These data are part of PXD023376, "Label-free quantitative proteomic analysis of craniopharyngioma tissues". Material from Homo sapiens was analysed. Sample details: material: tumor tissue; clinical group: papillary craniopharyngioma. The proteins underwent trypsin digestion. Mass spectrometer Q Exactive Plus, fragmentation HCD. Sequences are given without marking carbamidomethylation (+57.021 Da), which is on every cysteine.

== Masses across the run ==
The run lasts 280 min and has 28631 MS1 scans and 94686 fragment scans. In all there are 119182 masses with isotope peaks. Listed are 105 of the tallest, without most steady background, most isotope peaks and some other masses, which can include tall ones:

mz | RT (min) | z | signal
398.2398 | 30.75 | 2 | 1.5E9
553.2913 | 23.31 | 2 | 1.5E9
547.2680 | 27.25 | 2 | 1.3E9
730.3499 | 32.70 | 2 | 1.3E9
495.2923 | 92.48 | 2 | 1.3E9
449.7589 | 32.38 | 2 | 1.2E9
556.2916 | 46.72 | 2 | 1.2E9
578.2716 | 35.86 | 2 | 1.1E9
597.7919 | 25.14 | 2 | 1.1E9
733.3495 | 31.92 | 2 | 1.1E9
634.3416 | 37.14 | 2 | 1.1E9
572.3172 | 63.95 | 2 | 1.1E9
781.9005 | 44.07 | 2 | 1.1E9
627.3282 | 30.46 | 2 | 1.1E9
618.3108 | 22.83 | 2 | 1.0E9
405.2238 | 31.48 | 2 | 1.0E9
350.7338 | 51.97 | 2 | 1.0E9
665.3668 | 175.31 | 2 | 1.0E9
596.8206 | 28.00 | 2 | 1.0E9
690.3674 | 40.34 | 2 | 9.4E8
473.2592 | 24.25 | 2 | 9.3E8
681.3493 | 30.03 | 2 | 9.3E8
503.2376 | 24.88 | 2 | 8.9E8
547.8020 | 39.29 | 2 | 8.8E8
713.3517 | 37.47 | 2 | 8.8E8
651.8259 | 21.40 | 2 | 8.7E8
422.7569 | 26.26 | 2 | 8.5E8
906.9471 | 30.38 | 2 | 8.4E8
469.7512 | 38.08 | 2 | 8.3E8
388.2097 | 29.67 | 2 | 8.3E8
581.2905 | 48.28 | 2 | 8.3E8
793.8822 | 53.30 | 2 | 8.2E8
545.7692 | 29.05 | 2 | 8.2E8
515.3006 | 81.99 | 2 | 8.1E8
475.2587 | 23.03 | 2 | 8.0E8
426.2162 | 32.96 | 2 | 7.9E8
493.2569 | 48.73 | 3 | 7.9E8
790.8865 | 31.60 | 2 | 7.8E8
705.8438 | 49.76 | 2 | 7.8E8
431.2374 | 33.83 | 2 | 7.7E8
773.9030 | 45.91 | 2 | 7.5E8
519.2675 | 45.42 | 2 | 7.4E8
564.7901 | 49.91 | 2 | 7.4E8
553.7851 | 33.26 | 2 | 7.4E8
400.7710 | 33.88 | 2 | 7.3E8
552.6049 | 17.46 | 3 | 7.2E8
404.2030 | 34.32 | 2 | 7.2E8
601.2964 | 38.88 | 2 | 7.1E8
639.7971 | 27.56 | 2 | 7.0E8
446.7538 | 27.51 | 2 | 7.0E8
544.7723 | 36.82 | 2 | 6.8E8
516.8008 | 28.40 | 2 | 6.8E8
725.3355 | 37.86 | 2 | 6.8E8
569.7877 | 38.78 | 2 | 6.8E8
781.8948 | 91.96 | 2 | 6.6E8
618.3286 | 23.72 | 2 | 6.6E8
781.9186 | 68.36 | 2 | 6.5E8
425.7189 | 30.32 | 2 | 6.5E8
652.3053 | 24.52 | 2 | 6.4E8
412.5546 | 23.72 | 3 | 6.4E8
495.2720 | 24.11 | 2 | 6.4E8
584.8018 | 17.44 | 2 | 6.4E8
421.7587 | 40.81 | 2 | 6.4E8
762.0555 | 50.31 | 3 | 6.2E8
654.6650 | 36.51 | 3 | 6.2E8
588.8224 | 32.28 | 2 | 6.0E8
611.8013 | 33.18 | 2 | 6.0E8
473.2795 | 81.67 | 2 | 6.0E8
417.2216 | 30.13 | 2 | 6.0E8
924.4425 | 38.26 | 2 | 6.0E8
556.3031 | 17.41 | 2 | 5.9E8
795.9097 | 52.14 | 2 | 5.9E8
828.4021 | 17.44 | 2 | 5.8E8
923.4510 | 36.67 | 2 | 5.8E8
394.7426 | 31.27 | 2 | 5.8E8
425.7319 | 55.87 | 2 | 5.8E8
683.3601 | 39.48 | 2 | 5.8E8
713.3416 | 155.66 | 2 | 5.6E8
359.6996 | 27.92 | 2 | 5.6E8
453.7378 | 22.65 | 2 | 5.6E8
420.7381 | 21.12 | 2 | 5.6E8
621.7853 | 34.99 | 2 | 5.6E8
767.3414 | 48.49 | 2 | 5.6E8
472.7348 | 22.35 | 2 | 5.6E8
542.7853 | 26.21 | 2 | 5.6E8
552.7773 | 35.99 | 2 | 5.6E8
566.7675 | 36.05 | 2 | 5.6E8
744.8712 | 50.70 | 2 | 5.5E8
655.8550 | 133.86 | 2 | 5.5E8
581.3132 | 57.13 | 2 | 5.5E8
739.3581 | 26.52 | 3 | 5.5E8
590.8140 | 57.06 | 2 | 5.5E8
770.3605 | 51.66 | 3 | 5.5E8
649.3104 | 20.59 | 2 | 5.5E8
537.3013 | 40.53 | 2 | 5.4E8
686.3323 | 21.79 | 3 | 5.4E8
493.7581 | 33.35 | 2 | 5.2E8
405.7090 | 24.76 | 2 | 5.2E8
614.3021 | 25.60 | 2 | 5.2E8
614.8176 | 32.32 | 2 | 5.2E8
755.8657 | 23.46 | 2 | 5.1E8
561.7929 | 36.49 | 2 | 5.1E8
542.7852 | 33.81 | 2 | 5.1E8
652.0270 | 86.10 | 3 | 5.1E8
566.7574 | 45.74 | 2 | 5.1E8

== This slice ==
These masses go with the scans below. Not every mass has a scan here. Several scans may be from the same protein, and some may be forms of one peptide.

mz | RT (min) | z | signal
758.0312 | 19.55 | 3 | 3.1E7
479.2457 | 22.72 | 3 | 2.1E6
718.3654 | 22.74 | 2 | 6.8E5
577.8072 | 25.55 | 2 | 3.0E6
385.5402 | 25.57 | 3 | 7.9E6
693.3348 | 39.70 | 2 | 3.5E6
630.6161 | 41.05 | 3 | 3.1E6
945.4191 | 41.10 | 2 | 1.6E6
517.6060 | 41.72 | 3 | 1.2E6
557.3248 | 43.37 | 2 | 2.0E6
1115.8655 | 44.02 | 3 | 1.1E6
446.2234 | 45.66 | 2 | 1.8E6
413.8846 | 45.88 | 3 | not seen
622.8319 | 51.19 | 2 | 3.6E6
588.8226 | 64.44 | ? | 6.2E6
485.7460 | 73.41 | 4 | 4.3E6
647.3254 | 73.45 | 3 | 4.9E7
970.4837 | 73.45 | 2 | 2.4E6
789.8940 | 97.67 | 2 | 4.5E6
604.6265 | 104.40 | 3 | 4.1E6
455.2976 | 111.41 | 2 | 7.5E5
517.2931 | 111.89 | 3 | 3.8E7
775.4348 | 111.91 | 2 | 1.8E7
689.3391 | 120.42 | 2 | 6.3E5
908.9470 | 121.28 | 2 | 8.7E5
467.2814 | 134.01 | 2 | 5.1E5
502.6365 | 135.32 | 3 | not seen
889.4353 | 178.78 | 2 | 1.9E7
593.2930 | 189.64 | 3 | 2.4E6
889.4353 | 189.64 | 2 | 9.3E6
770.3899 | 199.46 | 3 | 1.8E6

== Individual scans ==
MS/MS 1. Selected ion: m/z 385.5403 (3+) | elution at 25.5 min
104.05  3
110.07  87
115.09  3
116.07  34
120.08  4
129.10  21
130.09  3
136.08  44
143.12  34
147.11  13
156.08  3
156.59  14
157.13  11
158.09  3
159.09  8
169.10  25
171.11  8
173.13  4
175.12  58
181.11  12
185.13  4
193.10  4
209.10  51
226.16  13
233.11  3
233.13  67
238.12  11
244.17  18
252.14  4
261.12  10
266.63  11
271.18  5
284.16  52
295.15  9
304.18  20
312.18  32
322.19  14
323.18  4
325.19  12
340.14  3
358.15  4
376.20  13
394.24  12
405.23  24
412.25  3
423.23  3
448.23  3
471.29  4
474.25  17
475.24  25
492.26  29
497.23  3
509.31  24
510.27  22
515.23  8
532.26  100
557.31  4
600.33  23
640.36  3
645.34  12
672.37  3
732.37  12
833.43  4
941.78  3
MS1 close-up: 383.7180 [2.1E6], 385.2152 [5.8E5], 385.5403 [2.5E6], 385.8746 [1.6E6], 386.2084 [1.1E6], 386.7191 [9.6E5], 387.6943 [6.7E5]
Interpreted peaks:
175.12,y1 +R
312.18,y2 +H
156.59,y2²⁺
475.24,y3 +Y
238.12,y3²⁺
532.26,y4 +G
266.63,y4²⁺
645.34,y5 +L
323.18,y5²⁺
732.37,y6 +S
833.43,y7 +T
209.10,b2 +HA
322.19,b3 +L
423.23,b4 +T
510.27,b5 +S
158.09,y1-NH3
295.15,y2-NH3
515.23,y4-NH3
304.18,b3-H2O
405.23,b4-H2O
492.26,b5-H2O
181.11,a2
143.12,int(LG-CO)
157.13,int(AL-CO)
171.11,int(LG)
185.13,int(AL)
358.15,int(GYH)
110.07,immonium H
136.08,immonium Y
Candidate: HALTSLGYHR (99%)
Protein: Thrombospondin type-1 domain-containing protein 4 (THSD4, Q6ZMP0)

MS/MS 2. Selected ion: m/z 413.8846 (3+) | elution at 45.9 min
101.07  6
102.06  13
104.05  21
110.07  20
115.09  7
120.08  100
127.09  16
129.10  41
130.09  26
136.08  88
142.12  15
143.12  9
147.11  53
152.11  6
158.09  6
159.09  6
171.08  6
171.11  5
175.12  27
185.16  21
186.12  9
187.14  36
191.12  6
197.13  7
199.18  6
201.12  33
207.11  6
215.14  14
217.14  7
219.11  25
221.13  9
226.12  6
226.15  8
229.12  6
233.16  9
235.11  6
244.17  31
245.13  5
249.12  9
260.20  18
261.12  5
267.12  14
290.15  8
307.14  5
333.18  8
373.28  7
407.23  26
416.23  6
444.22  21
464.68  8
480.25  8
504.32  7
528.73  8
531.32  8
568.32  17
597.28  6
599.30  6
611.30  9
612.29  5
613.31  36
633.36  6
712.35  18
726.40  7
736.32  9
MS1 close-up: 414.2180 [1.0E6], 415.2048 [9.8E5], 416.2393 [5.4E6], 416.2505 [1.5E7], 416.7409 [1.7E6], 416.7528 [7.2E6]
Interpreted peaks:
147.11,y1 +K
260.20,y2 +L
373.28,y3 +L
187.14,y3²⁺
504.32,y4 +M
633.36,y5 +E
444.22,b4
736.32,b6 +YE
129.10,y1-H2O
130.09,y1-NH3
416.23,a4
102.06,immonium E
104.05,immonium M
136.08,immonium Y
Candidate: GRETYEMLLK (99%)
Protein: Tumor protein 63 (TP63, Q9H3D4)

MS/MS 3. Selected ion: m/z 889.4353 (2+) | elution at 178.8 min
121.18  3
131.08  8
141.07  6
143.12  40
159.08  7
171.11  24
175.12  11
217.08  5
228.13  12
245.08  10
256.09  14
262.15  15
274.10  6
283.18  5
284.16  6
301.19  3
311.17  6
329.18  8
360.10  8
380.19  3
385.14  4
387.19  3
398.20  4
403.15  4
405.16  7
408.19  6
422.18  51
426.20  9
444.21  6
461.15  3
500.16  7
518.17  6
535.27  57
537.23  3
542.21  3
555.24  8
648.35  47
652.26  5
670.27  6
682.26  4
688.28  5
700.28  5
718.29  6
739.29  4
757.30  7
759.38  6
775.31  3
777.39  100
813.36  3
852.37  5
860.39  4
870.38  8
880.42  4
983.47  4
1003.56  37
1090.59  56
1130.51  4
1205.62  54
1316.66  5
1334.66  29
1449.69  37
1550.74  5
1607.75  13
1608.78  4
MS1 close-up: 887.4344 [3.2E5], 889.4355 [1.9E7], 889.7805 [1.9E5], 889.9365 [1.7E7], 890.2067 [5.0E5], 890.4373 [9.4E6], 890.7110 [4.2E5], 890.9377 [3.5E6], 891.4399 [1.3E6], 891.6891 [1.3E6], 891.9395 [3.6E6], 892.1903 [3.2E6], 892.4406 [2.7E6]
Interpreted peaks:
175.12,y1 +R
262.15,y2 +S
422.18,y3 +C
535.27,y4 +I
648.35,y5 +I
777.39,y6 +E
1003.56,y8 +LI
1090.59,y9 +S
1205.62,y10 +D
1334.66,y11 +E
1449.69,y12 +D
1550.74,y13 +T
1607.75,y14 +G
171.11,b2 +GL
228.13,b3 +G
329.18,b4 +T
444.21,b5 +D
688.28,b7 +ED
775.31,b8 +S
1130.51,b11 +LIE
405.16,y3-NH3
759.38,y6-H2O
311.17,b4-H2O
426.20,b5-H2O
555.24,b6-H2O
670.27,b7-H2O
757.30,b8-H2O
870.38,b9-H2O
983.47,b10-H2O
143.12,a2
301.19,a4
880.42,prec-H2O²⁺
131.08,int(GT-CO)
141.07,int(GT-H2O)
159.08,int(GT)
217.08,int(TD)
245.08,int(DE)
360.10,int(DED)
387.19,int(LGTD)
403.15,int(GTDE)
461.15,int(TDED)
Candidate: GLGTDEDSLIEIICSR (99%)
Protein: Annexin A2 (ANXA2, P07355) (or a close relative)

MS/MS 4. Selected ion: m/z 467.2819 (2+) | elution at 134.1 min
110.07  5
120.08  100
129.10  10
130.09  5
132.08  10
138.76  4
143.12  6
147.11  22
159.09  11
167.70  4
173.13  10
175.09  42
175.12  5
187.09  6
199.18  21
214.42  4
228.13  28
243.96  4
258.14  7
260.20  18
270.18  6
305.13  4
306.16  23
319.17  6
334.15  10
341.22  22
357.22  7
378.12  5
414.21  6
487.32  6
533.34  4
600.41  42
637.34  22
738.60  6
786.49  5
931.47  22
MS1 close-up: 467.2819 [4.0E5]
Interpreted peaks:
147.11,y1 +K
260.20,y2 +I
487.32,y4 +NI
600.41,y5 +I
786.49,y6 +W
334.15,b2 +FW
129.10,y1-H2O
130.09,y1-NH3
306.16,a2
228.13,int(IN)
341.22,int(INI)
414.21,int(WIN)
120.08,immonium F
159.09,immonium W
Candidate: FWINIIK (99%)
Protein: Plexin-B1 (PLXNB1, O43157)

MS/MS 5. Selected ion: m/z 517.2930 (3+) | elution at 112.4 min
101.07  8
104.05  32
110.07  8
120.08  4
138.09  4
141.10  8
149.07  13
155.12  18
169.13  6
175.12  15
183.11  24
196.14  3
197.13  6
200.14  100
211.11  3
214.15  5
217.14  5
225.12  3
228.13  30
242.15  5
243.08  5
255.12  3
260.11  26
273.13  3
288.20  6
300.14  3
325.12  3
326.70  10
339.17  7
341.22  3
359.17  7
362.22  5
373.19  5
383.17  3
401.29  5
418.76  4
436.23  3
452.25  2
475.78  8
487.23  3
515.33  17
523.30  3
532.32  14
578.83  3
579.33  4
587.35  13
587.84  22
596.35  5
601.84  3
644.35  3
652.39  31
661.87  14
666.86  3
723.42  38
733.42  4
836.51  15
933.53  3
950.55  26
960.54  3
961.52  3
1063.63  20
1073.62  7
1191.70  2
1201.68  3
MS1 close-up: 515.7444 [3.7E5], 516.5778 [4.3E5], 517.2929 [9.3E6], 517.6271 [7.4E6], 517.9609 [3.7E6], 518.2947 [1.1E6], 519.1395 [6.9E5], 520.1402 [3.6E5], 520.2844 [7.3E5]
Interpreted peaks:
175.12,y1 +R
288.20,y2 +L
401.29,y3 +I
515.33,y4 +N
652.39,y5 +H
326.70,y5²⁺
723.42,y6 +A
362.22,y6²⁺
836.51,y7 +L
418.76,y7²⁺
950.55,y8 +N
475.78,y8²⁺
1063.63,y9 +L
532.32,y9²⁺
1191.70,y10 +Q
596.35,y10²⁺
661.87,y11²⁺ +M
228.13,b2 +NL
359.17,b3 +M
487.23,b4 +Q
933.53,y8-NH3
587.84,y10-NH3²⁺
211.11,b2-NH3
200.14,a2
214.15,int(QL-CO)
242.15,int(QL)
260.11,int(MQ)
341.22,int(LNL)
373.19,int(LMQ)
436.23,int(NLAH)
101.07,immonium Q
104.05,immonium M
110.07,immonium H
Candidate: NLMQLNLAHNILR (99%)
Protein: Prolargin (PRELP, P51888)

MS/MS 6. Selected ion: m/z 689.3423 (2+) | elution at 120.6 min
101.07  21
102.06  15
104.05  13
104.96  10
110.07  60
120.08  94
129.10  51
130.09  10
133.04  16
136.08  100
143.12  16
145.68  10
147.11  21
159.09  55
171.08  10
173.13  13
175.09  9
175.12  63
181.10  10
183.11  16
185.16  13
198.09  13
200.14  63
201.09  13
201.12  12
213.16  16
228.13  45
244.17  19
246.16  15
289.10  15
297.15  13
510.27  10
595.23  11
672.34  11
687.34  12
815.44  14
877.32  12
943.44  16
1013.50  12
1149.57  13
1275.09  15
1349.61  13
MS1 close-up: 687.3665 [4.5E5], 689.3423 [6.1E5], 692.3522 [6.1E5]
Interpreted peaks: -
Candidate: unidentified

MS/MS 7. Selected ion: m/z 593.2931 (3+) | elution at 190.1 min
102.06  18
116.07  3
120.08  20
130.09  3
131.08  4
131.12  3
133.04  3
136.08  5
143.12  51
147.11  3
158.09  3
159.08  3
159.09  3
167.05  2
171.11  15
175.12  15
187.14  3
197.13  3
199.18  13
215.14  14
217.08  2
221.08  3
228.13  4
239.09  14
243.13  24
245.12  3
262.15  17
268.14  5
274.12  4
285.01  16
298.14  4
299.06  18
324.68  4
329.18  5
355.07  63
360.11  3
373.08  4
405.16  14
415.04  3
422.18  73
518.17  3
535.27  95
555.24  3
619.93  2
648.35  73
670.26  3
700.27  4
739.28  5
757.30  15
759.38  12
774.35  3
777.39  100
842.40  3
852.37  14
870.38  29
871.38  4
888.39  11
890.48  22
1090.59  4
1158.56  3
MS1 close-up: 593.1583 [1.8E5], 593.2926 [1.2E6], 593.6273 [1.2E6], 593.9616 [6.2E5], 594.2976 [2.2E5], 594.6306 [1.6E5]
Same neutral mass as scan 3, at another charge, but 11 min later. The peaks in common include scan 3's b4, y1, y2, y3, y4, y5, y6 and y9.
Interpreted peaks:
175.12,y1 +R
262.15,y2 +S
422.18,y3 +C
535.27,y4 +I
268.14,y4²⁺
648.35,y5 +I
324.68,y5²⁺
777.39,y6 +E
890.48,y7 +I
1090.59,y9 +SL
171.11,b2 +GL
228.13,b3 +G
329.18,b4 +T
888.39,b9
158.09,y1-NH3
245.12,y2-NH3
405.16,y3-NH3
759.38,y6-H2O
555.24,b6-H2O
670.26,b7-H2O
757.30,b8-H2O
870.38,b9-H2O
143.12,a2
131.08,int(GT-CO)
159.08,int(GT)
215.14,int(IE-CO)
217.08,int(TD)
243.13,int(IE)
274.12,int(IC)
360.11,int(DED)
102.06,immonium E
133.04,immonium C(cam)
Candidate: GLGTDEDSLIEIICSR (99%)
Protein: Annexin A2 (ANXA2, P07355) (or a close relative)

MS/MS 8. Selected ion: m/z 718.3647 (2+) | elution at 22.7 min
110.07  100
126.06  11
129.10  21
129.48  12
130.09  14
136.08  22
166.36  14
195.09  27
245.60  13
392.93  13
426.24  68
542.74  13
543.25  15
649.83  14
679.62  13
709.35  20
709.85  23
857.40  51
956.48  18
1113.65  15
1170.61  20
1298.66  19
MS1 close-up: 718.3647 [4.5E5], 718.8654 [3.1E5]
Interpreted peaks:
857.40,y8
956.48,y9 +V
1170.61,y11 +TL
1298.66,y13 +GA
649.83,y13²⁺
195.09,b2 +HG
709.35,prec-H2O²⁺
709.85,prec-NH3²⁺
110.07,immonium H
Candidate: HGATLVHCAAGVSR (90%)
Protein: Dual specificity protein phosphatase 14 (DUSP14, O95147)

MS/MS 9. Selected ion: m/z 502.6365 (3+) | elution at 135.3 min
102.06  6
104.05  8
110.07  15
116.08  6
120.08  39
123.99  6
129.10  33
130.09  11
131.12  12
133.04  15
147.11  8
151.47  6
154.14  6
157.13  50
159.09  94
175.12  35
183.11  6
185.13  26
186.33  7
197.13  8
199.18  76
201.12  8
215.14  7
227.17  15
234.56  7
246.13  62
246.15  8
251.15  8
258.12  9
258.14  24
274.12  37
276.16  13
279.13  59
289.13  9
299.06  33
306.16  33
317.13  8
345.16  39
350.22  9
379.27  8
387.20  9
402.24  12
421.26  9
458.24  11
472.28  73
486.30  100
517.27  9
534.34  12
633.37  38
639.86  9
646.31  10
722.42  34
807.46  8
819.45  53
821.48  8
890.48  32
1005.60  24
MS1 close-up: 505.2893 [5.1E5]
Interpreted peaks:
147.11,y1 +K
276.16,y2 +E
472.28,y4 +PV
722.42,y6 +HL
821.48,y7 +V
1005.60,y9 +AL
639.86,y11²⁺ +CL
227.17,b2 +IL
387.20,b3 +C
129.10,y1-H2O
130.09,y1-NH3
258.14,y2-H2O
402.24,y7-H2O²⁺
199.18,a2
345.16,int(CLA)
350.22,int(LVH)
458.24,int(LCLA)
102.06,immonium E
110.07,immonium H
133.04,immonium C(cam)
Candidate: ILCLALVHLPVEK picked at isotope +1 (99%)
Protein: Leucine-rich repeat serine/threonine-protein kinase 2 (LRRK2, Q5S007)

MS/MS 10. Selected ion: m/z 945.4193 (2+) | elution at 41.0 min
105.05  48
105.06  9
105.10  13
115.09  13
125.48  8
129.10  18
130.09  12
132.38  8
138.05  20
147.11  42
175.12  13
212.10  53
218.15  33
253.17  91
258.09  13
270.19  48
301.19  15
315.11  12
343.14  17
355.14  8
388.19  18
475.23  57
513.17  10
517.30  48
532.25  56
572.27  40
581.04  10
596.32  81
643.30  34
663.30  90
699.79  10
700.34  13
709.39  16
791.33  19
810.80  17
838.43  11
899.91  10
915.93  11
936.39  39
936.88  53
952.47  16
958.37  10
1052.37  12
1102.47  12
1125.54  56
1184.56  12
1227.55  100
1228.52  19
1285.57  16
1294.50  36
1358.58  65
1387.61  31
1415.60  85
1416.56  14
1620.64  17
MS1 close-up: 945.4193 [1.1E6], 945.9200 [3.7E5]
Interpreted peaks:
147.11,y1 +K
218.15,y2 +A
475.23,y4 +PC
532.25,y5 +G
663.30,y6 +M
1052.37,y9 +NCD
1294.50,y11 +IE
1620.64,y14 +PND
270.19,b2 +LR
596.32,b5 +PND
709.39,b6 +I
838.43,b7 +E
952.47,b8 +N
1227.55,b10 +CD
1358.58,b11 +M
1415.60,b12 +G
129.10,y1-H2O
130.09,y1-NH3
253.17,b2-NH3
699.79,b12-NH3²⁺
1387.61,a12
936.39,prec-H2O²⁺
936.88,prec-NH3²⁺
212.10,int(PN)
258.09,int(PC)
Candidate: LRPNDIENCDMGPCAK (99%)
Protein: Thrombospondin type-1 domain-containing protein 4 (THSD4, Q6ZMP0)

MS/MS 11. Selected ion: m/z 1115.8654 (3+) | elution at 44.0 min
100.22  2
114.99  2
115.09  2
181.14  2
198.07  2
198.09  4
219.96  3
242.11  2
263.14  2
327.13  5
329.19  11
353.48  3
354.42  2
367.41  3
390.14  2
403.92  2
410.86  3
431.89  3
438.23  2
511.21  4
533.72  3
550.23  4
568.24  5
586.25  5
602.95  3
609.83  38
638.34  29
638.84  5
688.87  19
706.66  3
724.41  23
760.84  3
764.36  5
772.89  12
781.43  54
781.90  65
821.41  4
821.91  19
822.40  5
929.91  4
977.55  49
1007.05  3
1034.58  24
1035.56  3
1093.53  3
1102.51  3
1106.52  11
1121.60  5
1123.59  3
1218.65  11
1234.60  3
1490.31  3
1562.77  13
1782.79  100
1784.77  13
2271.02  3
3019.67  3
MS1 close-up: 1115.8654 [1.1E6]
Interpreted peaks: -
Candidate: unknown

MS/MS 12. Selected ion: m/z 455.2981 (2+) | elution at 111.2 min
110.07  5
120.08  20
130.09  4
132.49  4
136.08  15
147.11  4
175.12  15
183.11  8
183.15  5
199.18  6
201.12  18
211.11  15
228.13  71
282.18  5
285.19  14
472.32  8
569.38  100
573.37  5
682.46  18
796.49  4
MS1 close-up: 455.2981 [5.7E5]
Interpreted peaks:
175.12,y1 +R
472.32,y4 +AIL
569.38,y5 +P
285.19,y5²⁺
682.46,y6 +I
228.13,b2 +LN
211.11,b2-NH3
282.18,int(IPA)
Candidate: LNIPAILR (99%)
Protein: PHD finger protein 14 (PHF14, O94880)

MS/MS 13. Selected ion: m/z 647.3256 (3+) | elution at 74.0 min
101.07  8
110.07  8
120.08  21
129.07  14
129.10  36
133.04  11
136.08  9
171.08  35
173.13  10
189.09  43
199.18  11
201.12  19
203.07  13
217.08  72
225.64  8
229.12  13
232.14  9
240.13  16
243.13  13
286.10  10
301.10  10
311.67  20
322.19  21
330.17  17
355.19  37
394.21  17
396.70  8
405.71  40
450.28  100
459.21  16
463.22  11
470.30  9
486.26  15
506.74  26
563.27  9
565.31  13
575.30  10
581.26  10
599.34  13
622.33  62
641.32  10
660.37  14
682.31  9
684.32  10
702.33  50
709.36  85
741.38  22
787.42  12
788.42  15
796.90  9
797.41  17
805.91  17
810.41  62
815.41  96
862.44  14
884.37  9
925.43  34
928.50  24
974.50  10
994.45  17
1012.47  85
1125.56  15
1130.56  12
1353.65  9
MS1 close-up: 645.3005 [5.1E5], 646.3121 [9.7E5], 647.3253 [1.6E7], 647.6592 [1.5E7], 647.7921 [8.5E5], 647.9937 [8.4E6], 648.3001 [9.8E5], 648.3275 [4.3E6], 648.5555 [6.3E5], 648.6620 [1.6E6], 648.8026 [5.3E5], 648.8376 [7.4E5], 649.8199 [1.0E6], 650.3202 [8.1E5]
Interpreted peaks:
450.28,y3 +FRK
225.64,y3²⁺
565.31,y4 +D
622.33,y5 +G
311.67,y5²⁺
709.36,y6 +S
355.19,y6²⁺
810.41,y7 +T
405.71,y7²⁺
925.43,y8 +D
463.22,y8²⁺
1012.47,y9 +S
506.74,y9²⁺
1125.56,y10 +I
563.27,y10²⁺
1353.65,y12 +DI
741.38,y13²⁺ +K
805.91,y14²⁺ +E
862.44,y15²⁺ +L
575.30,y15³⁺
217.08,b2 +TD
330.17,b3 +L
459.21,b4 +E
702.33,b6 +KD
815.41,b7 +I
928.50,b8 +I
1130.56,b10 +SD
129.10,y1-H2O
396.70,y7-H2O²⁺
994.45,y9-H2O
796.90,y14-H2O²⁺
684.32,b6-H2O
797.41,b7-H2O
189.09,a2
787.42,a7
641.32,prec-H2O³⁺
173.13,int(IS-CO)
201.12,int(IS)
203.07,int(SD)
229.12,int(DL)
243.13,int(LE)
470.30,int(KDII)
486.26,int(DLEK)
120.08,immonium F
Candidate: TDLEKDIISDTSGDFRK (99%)
Protein: Annexin A2 (ANXA2, P07355) (or a close relative)

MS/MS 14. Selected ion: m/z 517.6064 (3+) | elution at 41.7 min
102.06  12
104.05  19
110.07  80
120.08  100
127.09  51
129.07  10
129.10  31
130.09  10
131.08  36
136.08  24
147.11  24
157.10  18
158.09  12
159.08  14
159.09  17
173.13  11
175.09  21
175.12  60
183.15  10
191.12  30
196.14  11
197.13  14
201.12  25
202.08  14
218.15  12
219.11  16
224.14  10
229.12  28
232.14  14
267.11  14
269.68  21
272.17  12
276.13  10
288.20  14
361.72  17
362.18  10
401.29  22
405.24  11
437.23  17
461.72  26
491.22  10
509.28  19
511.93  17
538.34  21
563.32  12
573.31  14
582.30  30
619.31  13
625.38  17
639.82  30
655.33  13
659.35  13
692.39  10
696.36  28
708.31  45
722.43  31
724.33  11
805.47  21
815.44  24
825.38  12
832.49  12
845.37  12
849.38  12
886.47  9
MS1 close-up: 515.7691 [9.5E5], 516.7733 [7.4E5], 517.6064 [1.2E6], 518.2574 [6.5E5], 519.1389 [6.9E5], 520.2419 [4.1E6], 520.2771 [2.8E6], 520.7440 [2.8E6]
Interpreted peaks:
175.12,y1 +R
288.20,y2 +L
401.29,y3 +L
538.34,y4 +H
269.68,y4²⁺
625.38,y5 +S
722.43,y6 +P
361.72,y6²⁺
405.24,y7²⁺ +S
437.23,y11³⁺
158.09,y1-NH3
224.14,b2-H2O
362.18,b3-NH3
491.22,b4-NH3
511.93,prec-NH3³⁺
102.06,immonium E
110.07,immonium H
120.08,immonium F
Candidate: QLHEFSSPSHLLR (99%)
Protein: Tumor protein 63 (TP63, Q9H3D4)

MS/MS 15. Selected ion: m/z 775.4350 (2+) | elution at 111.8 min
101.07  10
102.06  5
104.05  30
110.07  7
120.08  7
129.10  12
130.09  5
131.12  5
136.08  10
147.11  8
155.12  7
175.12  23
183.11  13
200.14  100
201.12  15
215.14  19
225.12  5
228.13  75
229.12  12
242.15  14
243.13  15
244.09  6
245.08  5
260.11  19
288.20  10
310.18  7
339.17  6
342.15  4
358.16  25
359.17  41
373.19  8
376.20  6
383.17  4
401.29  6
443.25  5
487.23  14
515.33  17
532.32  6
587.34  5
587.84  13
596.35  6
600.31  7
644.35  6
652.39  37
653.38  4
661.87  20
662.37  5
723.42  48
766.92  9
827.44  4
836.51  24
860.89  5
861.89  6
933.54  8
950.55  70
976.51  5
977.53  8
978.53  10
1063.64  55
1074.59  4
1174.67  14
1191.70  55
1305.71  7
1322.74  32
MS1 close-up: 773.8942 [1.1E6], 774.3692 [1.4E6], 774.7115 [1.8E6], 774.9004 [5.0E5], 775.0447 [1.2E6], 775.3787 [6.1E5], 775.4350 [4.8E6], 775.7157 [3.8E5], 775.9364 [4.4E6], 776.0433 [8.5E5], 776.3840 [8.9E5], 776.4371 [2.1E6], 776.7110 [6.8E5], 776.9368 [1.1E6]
Same neutral mass as scan 5, in a different charge state. The peaks in common include that scan's y6, y7, y8, y9, y9²⁺, y10, y10²⁺ and y11²⁺.
Interpreted peaks:
175.12,y1 +R
288.20,y2 +L
401.29,y3 +I
515.33,y4 +N
652.39,y5 +H
723.42,y6 +A
836.51,y7 +L
950.55,y8 +N
1063.64,y9 +L
532.32,y9²⁺
1191.70,y10 +Q
596.35,y10²⁺
1322.74,y11 +M
661.87,y11²⁺
228.13,b2 +NL
359.17,b3 +M
487.23,b4 +Q
600.31,b5 +L
827.44,b7 +NL
1174.67,y10-NH3
587.84,y10-NH3²⁺
1305.71,y11-NH3
342.15,b3-NH3
200.14,a2
766.92,prec-NH3²⁺
242.15,int(QL)
260.11,int(MQ)
373.19,int(LMQ)
101.07,immonium Q
104.05,immonium M
110.07,immonium H
Candidate: NLMQLNLAHNILR (99%)
Protein: Prolargin (PRELP, P51888)

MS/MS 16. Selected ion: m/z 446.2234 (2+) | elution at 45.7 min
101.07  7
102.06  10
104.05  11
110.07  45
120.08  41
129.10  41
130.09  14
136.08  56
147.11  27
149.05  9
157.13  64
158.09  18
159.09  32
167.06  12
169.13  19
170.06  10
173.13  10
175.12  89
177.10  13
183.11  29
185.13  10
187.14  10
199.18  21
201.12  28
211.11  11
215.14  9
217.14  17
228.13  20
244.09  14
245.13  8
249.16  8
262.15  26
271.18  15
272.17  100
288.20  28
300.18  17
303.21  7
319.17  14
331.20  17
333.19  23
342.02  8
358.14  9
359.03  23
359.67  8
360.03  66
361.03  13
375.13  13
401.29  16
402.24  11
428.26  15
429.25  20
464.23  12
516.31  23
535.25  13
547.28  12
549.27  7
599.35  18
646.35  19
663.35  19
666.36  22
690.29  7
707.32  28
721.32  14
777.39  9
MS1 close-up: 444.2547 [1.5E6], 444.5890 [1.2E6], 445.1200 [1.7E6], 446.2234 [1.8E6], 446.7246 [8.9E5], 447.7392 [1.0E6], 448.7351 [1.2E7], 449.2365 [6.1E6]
Interpreted peaks:
147.11,y1 +K
333.19,y2 +W
464.23,y3 +M
707.32,y5 +NE
185.13,b2 +AL
129.10,y1-H2O
130.09,y1-NH3
690.29,y5-NH3
157.13,a2
271.18,a3
102.06,immonium E
104.05,immonium M
159.09,immonium W
Candidate: ALNEMWK (95%)
Protein: Sister chromatid cohesion protein PDS5 homolog B (PDS5B, Q9NTI5) (or a close relative)

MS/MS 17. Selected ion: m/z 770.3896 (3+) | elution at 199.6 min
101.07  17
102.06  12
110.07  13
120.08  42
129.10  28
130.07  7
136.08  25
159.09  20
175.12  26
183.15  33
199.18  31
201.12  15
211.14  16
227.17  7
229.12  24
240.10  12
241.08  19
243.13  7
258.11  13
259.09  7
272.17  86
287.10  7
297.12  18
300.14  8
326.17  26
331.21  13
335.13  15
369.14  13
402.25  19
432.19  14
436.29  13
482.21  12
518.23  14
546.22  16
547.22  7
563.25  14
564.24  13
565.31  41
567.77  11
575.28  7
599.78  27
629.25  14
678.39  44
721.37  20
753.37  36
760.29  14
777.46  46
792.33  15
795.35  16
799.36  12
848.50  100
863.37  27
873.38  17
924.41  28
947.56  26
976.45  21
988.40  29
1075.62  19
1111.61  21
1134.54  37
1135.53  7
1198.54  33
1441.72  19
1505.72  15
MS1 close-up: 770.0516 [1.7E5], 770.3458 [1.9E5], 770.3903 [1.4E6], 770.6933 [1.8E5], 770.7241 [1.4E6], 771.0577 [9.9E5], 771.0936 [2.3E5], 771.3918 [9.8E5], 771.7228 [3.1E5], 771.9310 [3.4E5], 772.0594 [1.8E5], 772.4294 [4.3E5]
Interpreted peaks: -
Candidate: unknown

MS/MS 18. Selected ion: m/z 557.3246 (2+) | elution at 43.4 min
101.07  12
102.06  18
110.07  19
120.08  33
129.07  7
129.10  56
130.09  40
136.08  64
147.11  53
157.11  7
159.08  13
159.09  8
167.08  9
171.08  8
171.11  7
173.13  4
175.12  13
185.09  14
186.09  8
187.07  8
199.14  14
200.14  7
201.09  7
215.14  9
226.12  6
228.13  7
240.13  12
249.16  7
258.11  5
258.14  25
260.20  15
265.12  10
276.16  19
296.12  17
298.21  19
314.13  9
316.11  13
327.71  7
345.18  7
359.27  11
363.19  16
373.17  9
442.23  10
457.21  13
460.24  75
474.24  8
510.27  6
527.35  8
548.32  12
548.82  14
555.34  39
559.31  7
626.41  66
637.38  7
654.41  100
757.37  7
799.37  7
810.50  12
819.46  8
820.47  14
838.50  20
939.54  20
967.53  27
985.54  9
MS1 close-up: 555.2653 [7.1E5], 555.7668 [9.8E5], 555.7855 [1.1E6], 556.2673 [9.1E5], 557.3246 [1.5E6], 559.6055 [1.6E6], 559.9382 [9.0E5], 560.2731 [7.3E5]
Interpreted peaks:
147.11,y1 +K
276.16,y2 +E
363.19,y3 +S
460.24,y4 +P
559.31,y5 +V
555.34,b4
654.41,b5 +V
327.71,b5²⁺
838.50,b7 +PS
967.53,b8 +E
129.10,y1-H2O
130.09,y1-NH3
258.14,y2-H2O
345.18,y3-H2O
442.23,y4-H2O
637.38,b5-NH3
527.35,a4
626.41,a5
810.50,a7
939.54,a8
548.32,prec-H2O²⁺
548.82,prec-NH3²⁺
167.08,int(PS-H2O)
185.09,int(PS)
296.12,int(PSE-H2O)
314.13,int(PSE)
102.06,immonium E
159.09,immonium W
Candidate: RLVWVPSEK (99%)
Protein: Myosin-11 (MYH11, P35749)

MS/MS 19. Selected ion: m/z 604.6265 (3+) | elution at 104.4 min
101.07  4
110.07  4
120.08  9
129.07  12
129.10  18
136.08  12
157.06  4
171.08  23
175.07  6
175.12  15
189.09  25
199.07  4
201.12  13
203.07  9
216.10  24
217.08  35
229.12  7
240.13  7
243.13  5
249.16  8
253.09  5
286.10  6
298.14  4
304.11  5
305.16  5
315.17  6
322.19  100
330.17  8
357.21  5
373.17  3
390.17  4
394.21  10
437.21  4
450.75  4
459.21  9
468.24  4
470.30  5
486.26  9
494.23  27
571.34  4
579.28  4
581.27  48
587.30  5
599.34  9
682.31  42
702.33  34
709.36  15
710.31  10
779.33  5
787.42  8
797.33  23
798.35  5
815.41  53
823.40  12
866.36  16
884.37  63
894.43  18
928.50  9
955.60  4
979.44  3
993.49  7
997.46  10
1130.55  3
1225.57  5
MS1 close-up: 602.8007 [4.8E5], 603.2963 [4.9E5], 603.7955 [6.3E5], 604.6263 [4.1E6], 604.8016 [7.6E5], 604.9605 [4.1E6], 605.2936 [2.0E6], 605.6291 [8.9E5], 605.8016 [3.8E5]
Compared with scan 13, this peptide measures about 128.10 Da lighter. Shared peaks include scan 13's b2, b3, b4, b6, b7, b8 and b10. Shifted by that mass: that scan's y3 to 322.19 (y2 here), y4 to 437.21 (y3 here), y5 to 494.23 (y4 here), y6 to 581.27 (y5 here), y7 to 682.31 (y6 here).
Interpreted peaks:
175.12,y1 +R
322.19,y2 +F
437.21,y3 +D
494.23,y4 +G
581.27,y5 +S
682.31,y6 +T
884.37,y8 +SD
997.46,y9 +I
1225.57,y11 +DI
217.08,b2 +TD
330.17,b3 +L
459.21,b4 +E
587.30,b5 +K
702.33,b6 +D
815.41,b7 +I
928.50,b8 +I
1130.55,b10 +SD
305.16,y2-NH3
779.33,y7-H2O
390.17,y7-H2O²⁺
866.36,y8-H2O
979.44,y9-H2O
199.07,b2-H2O
189.09,a2
787.42,a7
175.07,int(SD-CO)
201.12,int(IS)
203.07,int(SD)
229.12,int(DL)
243.13,int(LE)
286.10,int(SDT-H2O)
304.11,int(SDT)
357.21,int(KDI)
373.17,int(EKD)
470.30,int(KDII)
486.26,int(DLEK)
120.08,immonium F
Candidate: TDLEKDIISDTSGDFR (99%)
Protein: Annexin A2 (ANXA2, P07355) (or a close relative)

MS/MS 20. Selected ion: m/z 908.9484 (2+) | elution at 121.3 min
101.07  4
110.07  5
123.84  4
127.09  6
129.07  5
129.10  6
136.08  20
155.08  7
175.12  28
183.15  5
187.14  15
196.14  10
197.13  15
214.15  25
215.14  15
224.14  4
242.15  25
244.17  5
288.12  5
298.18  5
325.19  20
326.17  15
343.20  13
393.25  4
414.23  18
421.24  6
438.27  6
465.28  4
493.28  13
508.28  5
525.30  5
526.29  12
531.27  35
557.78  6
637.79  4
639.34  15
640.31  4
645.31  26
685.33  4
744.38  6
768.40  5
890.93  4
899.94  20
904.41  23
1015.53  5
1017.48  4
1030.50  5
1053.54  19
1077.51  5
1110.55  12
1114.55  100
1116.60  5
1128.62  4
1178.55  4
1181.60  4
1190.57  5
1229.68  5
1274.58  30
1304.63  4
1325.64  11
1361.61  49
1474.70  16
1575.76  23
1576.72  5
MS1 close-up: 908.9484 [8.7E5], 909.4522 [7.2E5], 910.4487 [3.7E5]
Interpreted peaks:
175.12,y1 +R
531.27,y4 +PVC
645.31,y5 +N
744.38,y6 +V
904.41,y7 +C
1017.48,y8 +L
1114.55,y9 +P
557.78,y9²⁺
1274.58,y10 +C
637.79,y10²⁺
1361.61,y11 +S
1474.70,y12 +L
1575.76,y13 +T
242.15,b2 +QL
343.20,b3 +T
224.14,b2-H2O
325.19,b3-H2O
326.17,b3-NH3
438.27,b4-H2O
525.30,b5-H2O
526.29,b5-NH3
685.33,b6-H2O
101.07,a1
214.15,a2
899.94,prec-H2O²⁺
187.14,int(LT-CO)
197.13,int(PV)
215.14,int(LT)
Candidate: QLTLSCPLCVNPVCR (99%)
Protein: Ferrochelatase, mitochondrial (FECH, P22830)

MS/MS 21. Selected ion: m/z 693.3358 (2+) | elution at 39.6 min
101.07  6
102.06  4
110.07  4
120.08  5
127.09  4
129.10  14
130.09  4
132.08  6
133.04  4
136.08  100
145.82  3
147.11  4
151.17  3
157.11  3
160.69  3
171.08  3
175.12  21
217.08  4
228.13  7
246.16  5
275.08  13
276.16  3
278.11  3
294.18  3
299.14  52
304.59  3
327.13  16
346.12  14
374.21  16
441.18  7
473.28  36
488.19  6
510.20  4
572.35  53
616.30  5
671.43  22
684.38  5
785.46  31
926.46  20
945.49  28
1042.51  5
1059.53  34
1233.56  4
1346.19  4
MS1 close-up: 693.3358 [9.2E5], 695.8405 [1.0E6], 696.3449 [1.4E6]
Interpreted peaks:
175.12,y1 +R
246.16,y2 +A
374.21,y3 +Q
473.28,y4 +V
572.35,y5 +V
671.43,y6 +V
785.46,y7 +N
945.49,y8 +C
1059.53,y9 +N
327.13,b2 +YY
441.18,b3 +N
157.11,y1-H2O
1042.51,y9-NH3
299.14,a2
228.13,int(VQ)
275.08,int(NC)
278.11,int(YN)
488.19,int(NCNV)
101.07,immonium Q
133.04,immonium C(cam)
136.08,immonium Y
Candidate: YYNCNVVVQAR (99%)
Protein: Thrombospondin type-1 domain-containing protein 4 (THSD4, Q6ZMP0)

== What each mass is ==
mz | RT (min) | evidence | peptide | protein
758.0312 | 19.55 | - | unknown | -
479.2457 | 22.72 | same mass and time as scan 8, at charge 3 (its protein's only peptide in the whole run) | HGATLVHCAAGVSR | DUSP14 (rests on one peptide)
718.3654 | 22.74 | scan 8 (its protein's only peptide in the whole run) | HGATLVHCAAGVSR | DUSP14 (rests on one peptide)
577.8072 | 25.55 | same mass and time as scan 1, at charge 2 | HALTSLGYHR | THSD4
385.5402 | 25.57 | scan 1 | HALTSLGYHR | THSD4
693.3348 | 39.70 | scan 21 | YYNCNVVVQAR | THSD4
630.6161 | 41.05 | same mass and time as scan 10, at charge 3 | LRPNDIENCDMGPCAK | THSD4
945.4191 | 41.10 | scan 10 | LRPNDIENCDMGPCAK | THSD4
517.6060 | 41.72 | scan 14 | QLHEFSSPSHLLR | TP63
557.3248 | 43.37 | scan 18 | RLVWVPSEK | MYH11
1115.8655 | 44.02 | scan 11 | unknown | -
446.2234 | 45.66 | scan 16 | ALNEMWK | PDS5B (or a close relative)
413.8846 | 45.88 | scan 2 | GRETYEMLLK | TP63
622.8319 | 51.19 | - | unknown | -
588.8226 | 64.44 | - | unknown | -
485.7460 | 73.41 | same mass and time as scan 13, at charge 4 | TDLEKDIISDTSGDFRK | ANXA2 (or a close relative)
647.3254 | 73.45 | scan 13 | TDLEKDIISDTSGDFRK | ANXA2 (or a close relative)
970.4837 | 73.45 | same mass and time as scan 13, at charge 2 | TDLEKDIISDTSGDFRK | ANXA2 (or a close relative)
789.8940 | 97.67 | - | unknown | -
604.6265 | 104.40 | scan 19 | TDLEKDIISDTSGDFR | ANXA2 (or a close relative)
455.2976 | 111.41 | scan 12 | LNIPAILR | PHF14
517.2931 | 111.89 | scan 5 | NLMQLNLAHNILR | PRELP
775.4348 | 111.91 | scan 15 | NLMQLNLAHNILR | PRELP
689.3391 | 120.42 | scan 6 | unknown | -
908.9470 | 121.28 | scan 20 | QLTLSCPLCVNPVCR | FECH
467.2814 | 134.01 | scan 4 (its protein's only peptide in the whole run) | FWINIIK | PLXNB1 (rests on one peptide)
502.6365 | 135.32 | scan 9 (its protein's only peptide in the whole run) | ILCLALVHLPVEK picked at isotope +1 | LRRK2 (rests on one peptide)
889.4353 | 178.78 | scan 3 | GLGTDEDSLIEIICSR | ANXA2 (or a close relative)
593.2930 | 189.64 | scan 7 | GLGTDEDSLIEIICSR | ANXA2 (or a close relative)
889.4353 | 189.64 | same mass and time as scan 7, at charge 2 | GLGTDEDSLIEIICSR | ANXA2 (or a close relative)
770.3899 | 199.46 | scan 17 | unknown | -

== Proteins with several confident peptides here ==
- Scans 1, 10 and 21: 3 peptides of Thrombospondin type-1 domain-containing protein 4 (THSD4, Q6ZMP0). These scans cover residues 420-429, 780-795 and 979-989 of its 1018 residues.
- Scans 2 and 14: 2 peptides of Tumor protein 63 (TP63, Q9H3D4). These scans cover residues 407-416 and 606-618 of its 680 residues.
- Scans 3, 7, 13 and 19: 3 peptides of Annexin A2 (ANXA2, P07355). These scans cover residues 120-135 and 153-169 of its 339 residues. Each could also come from a close relative.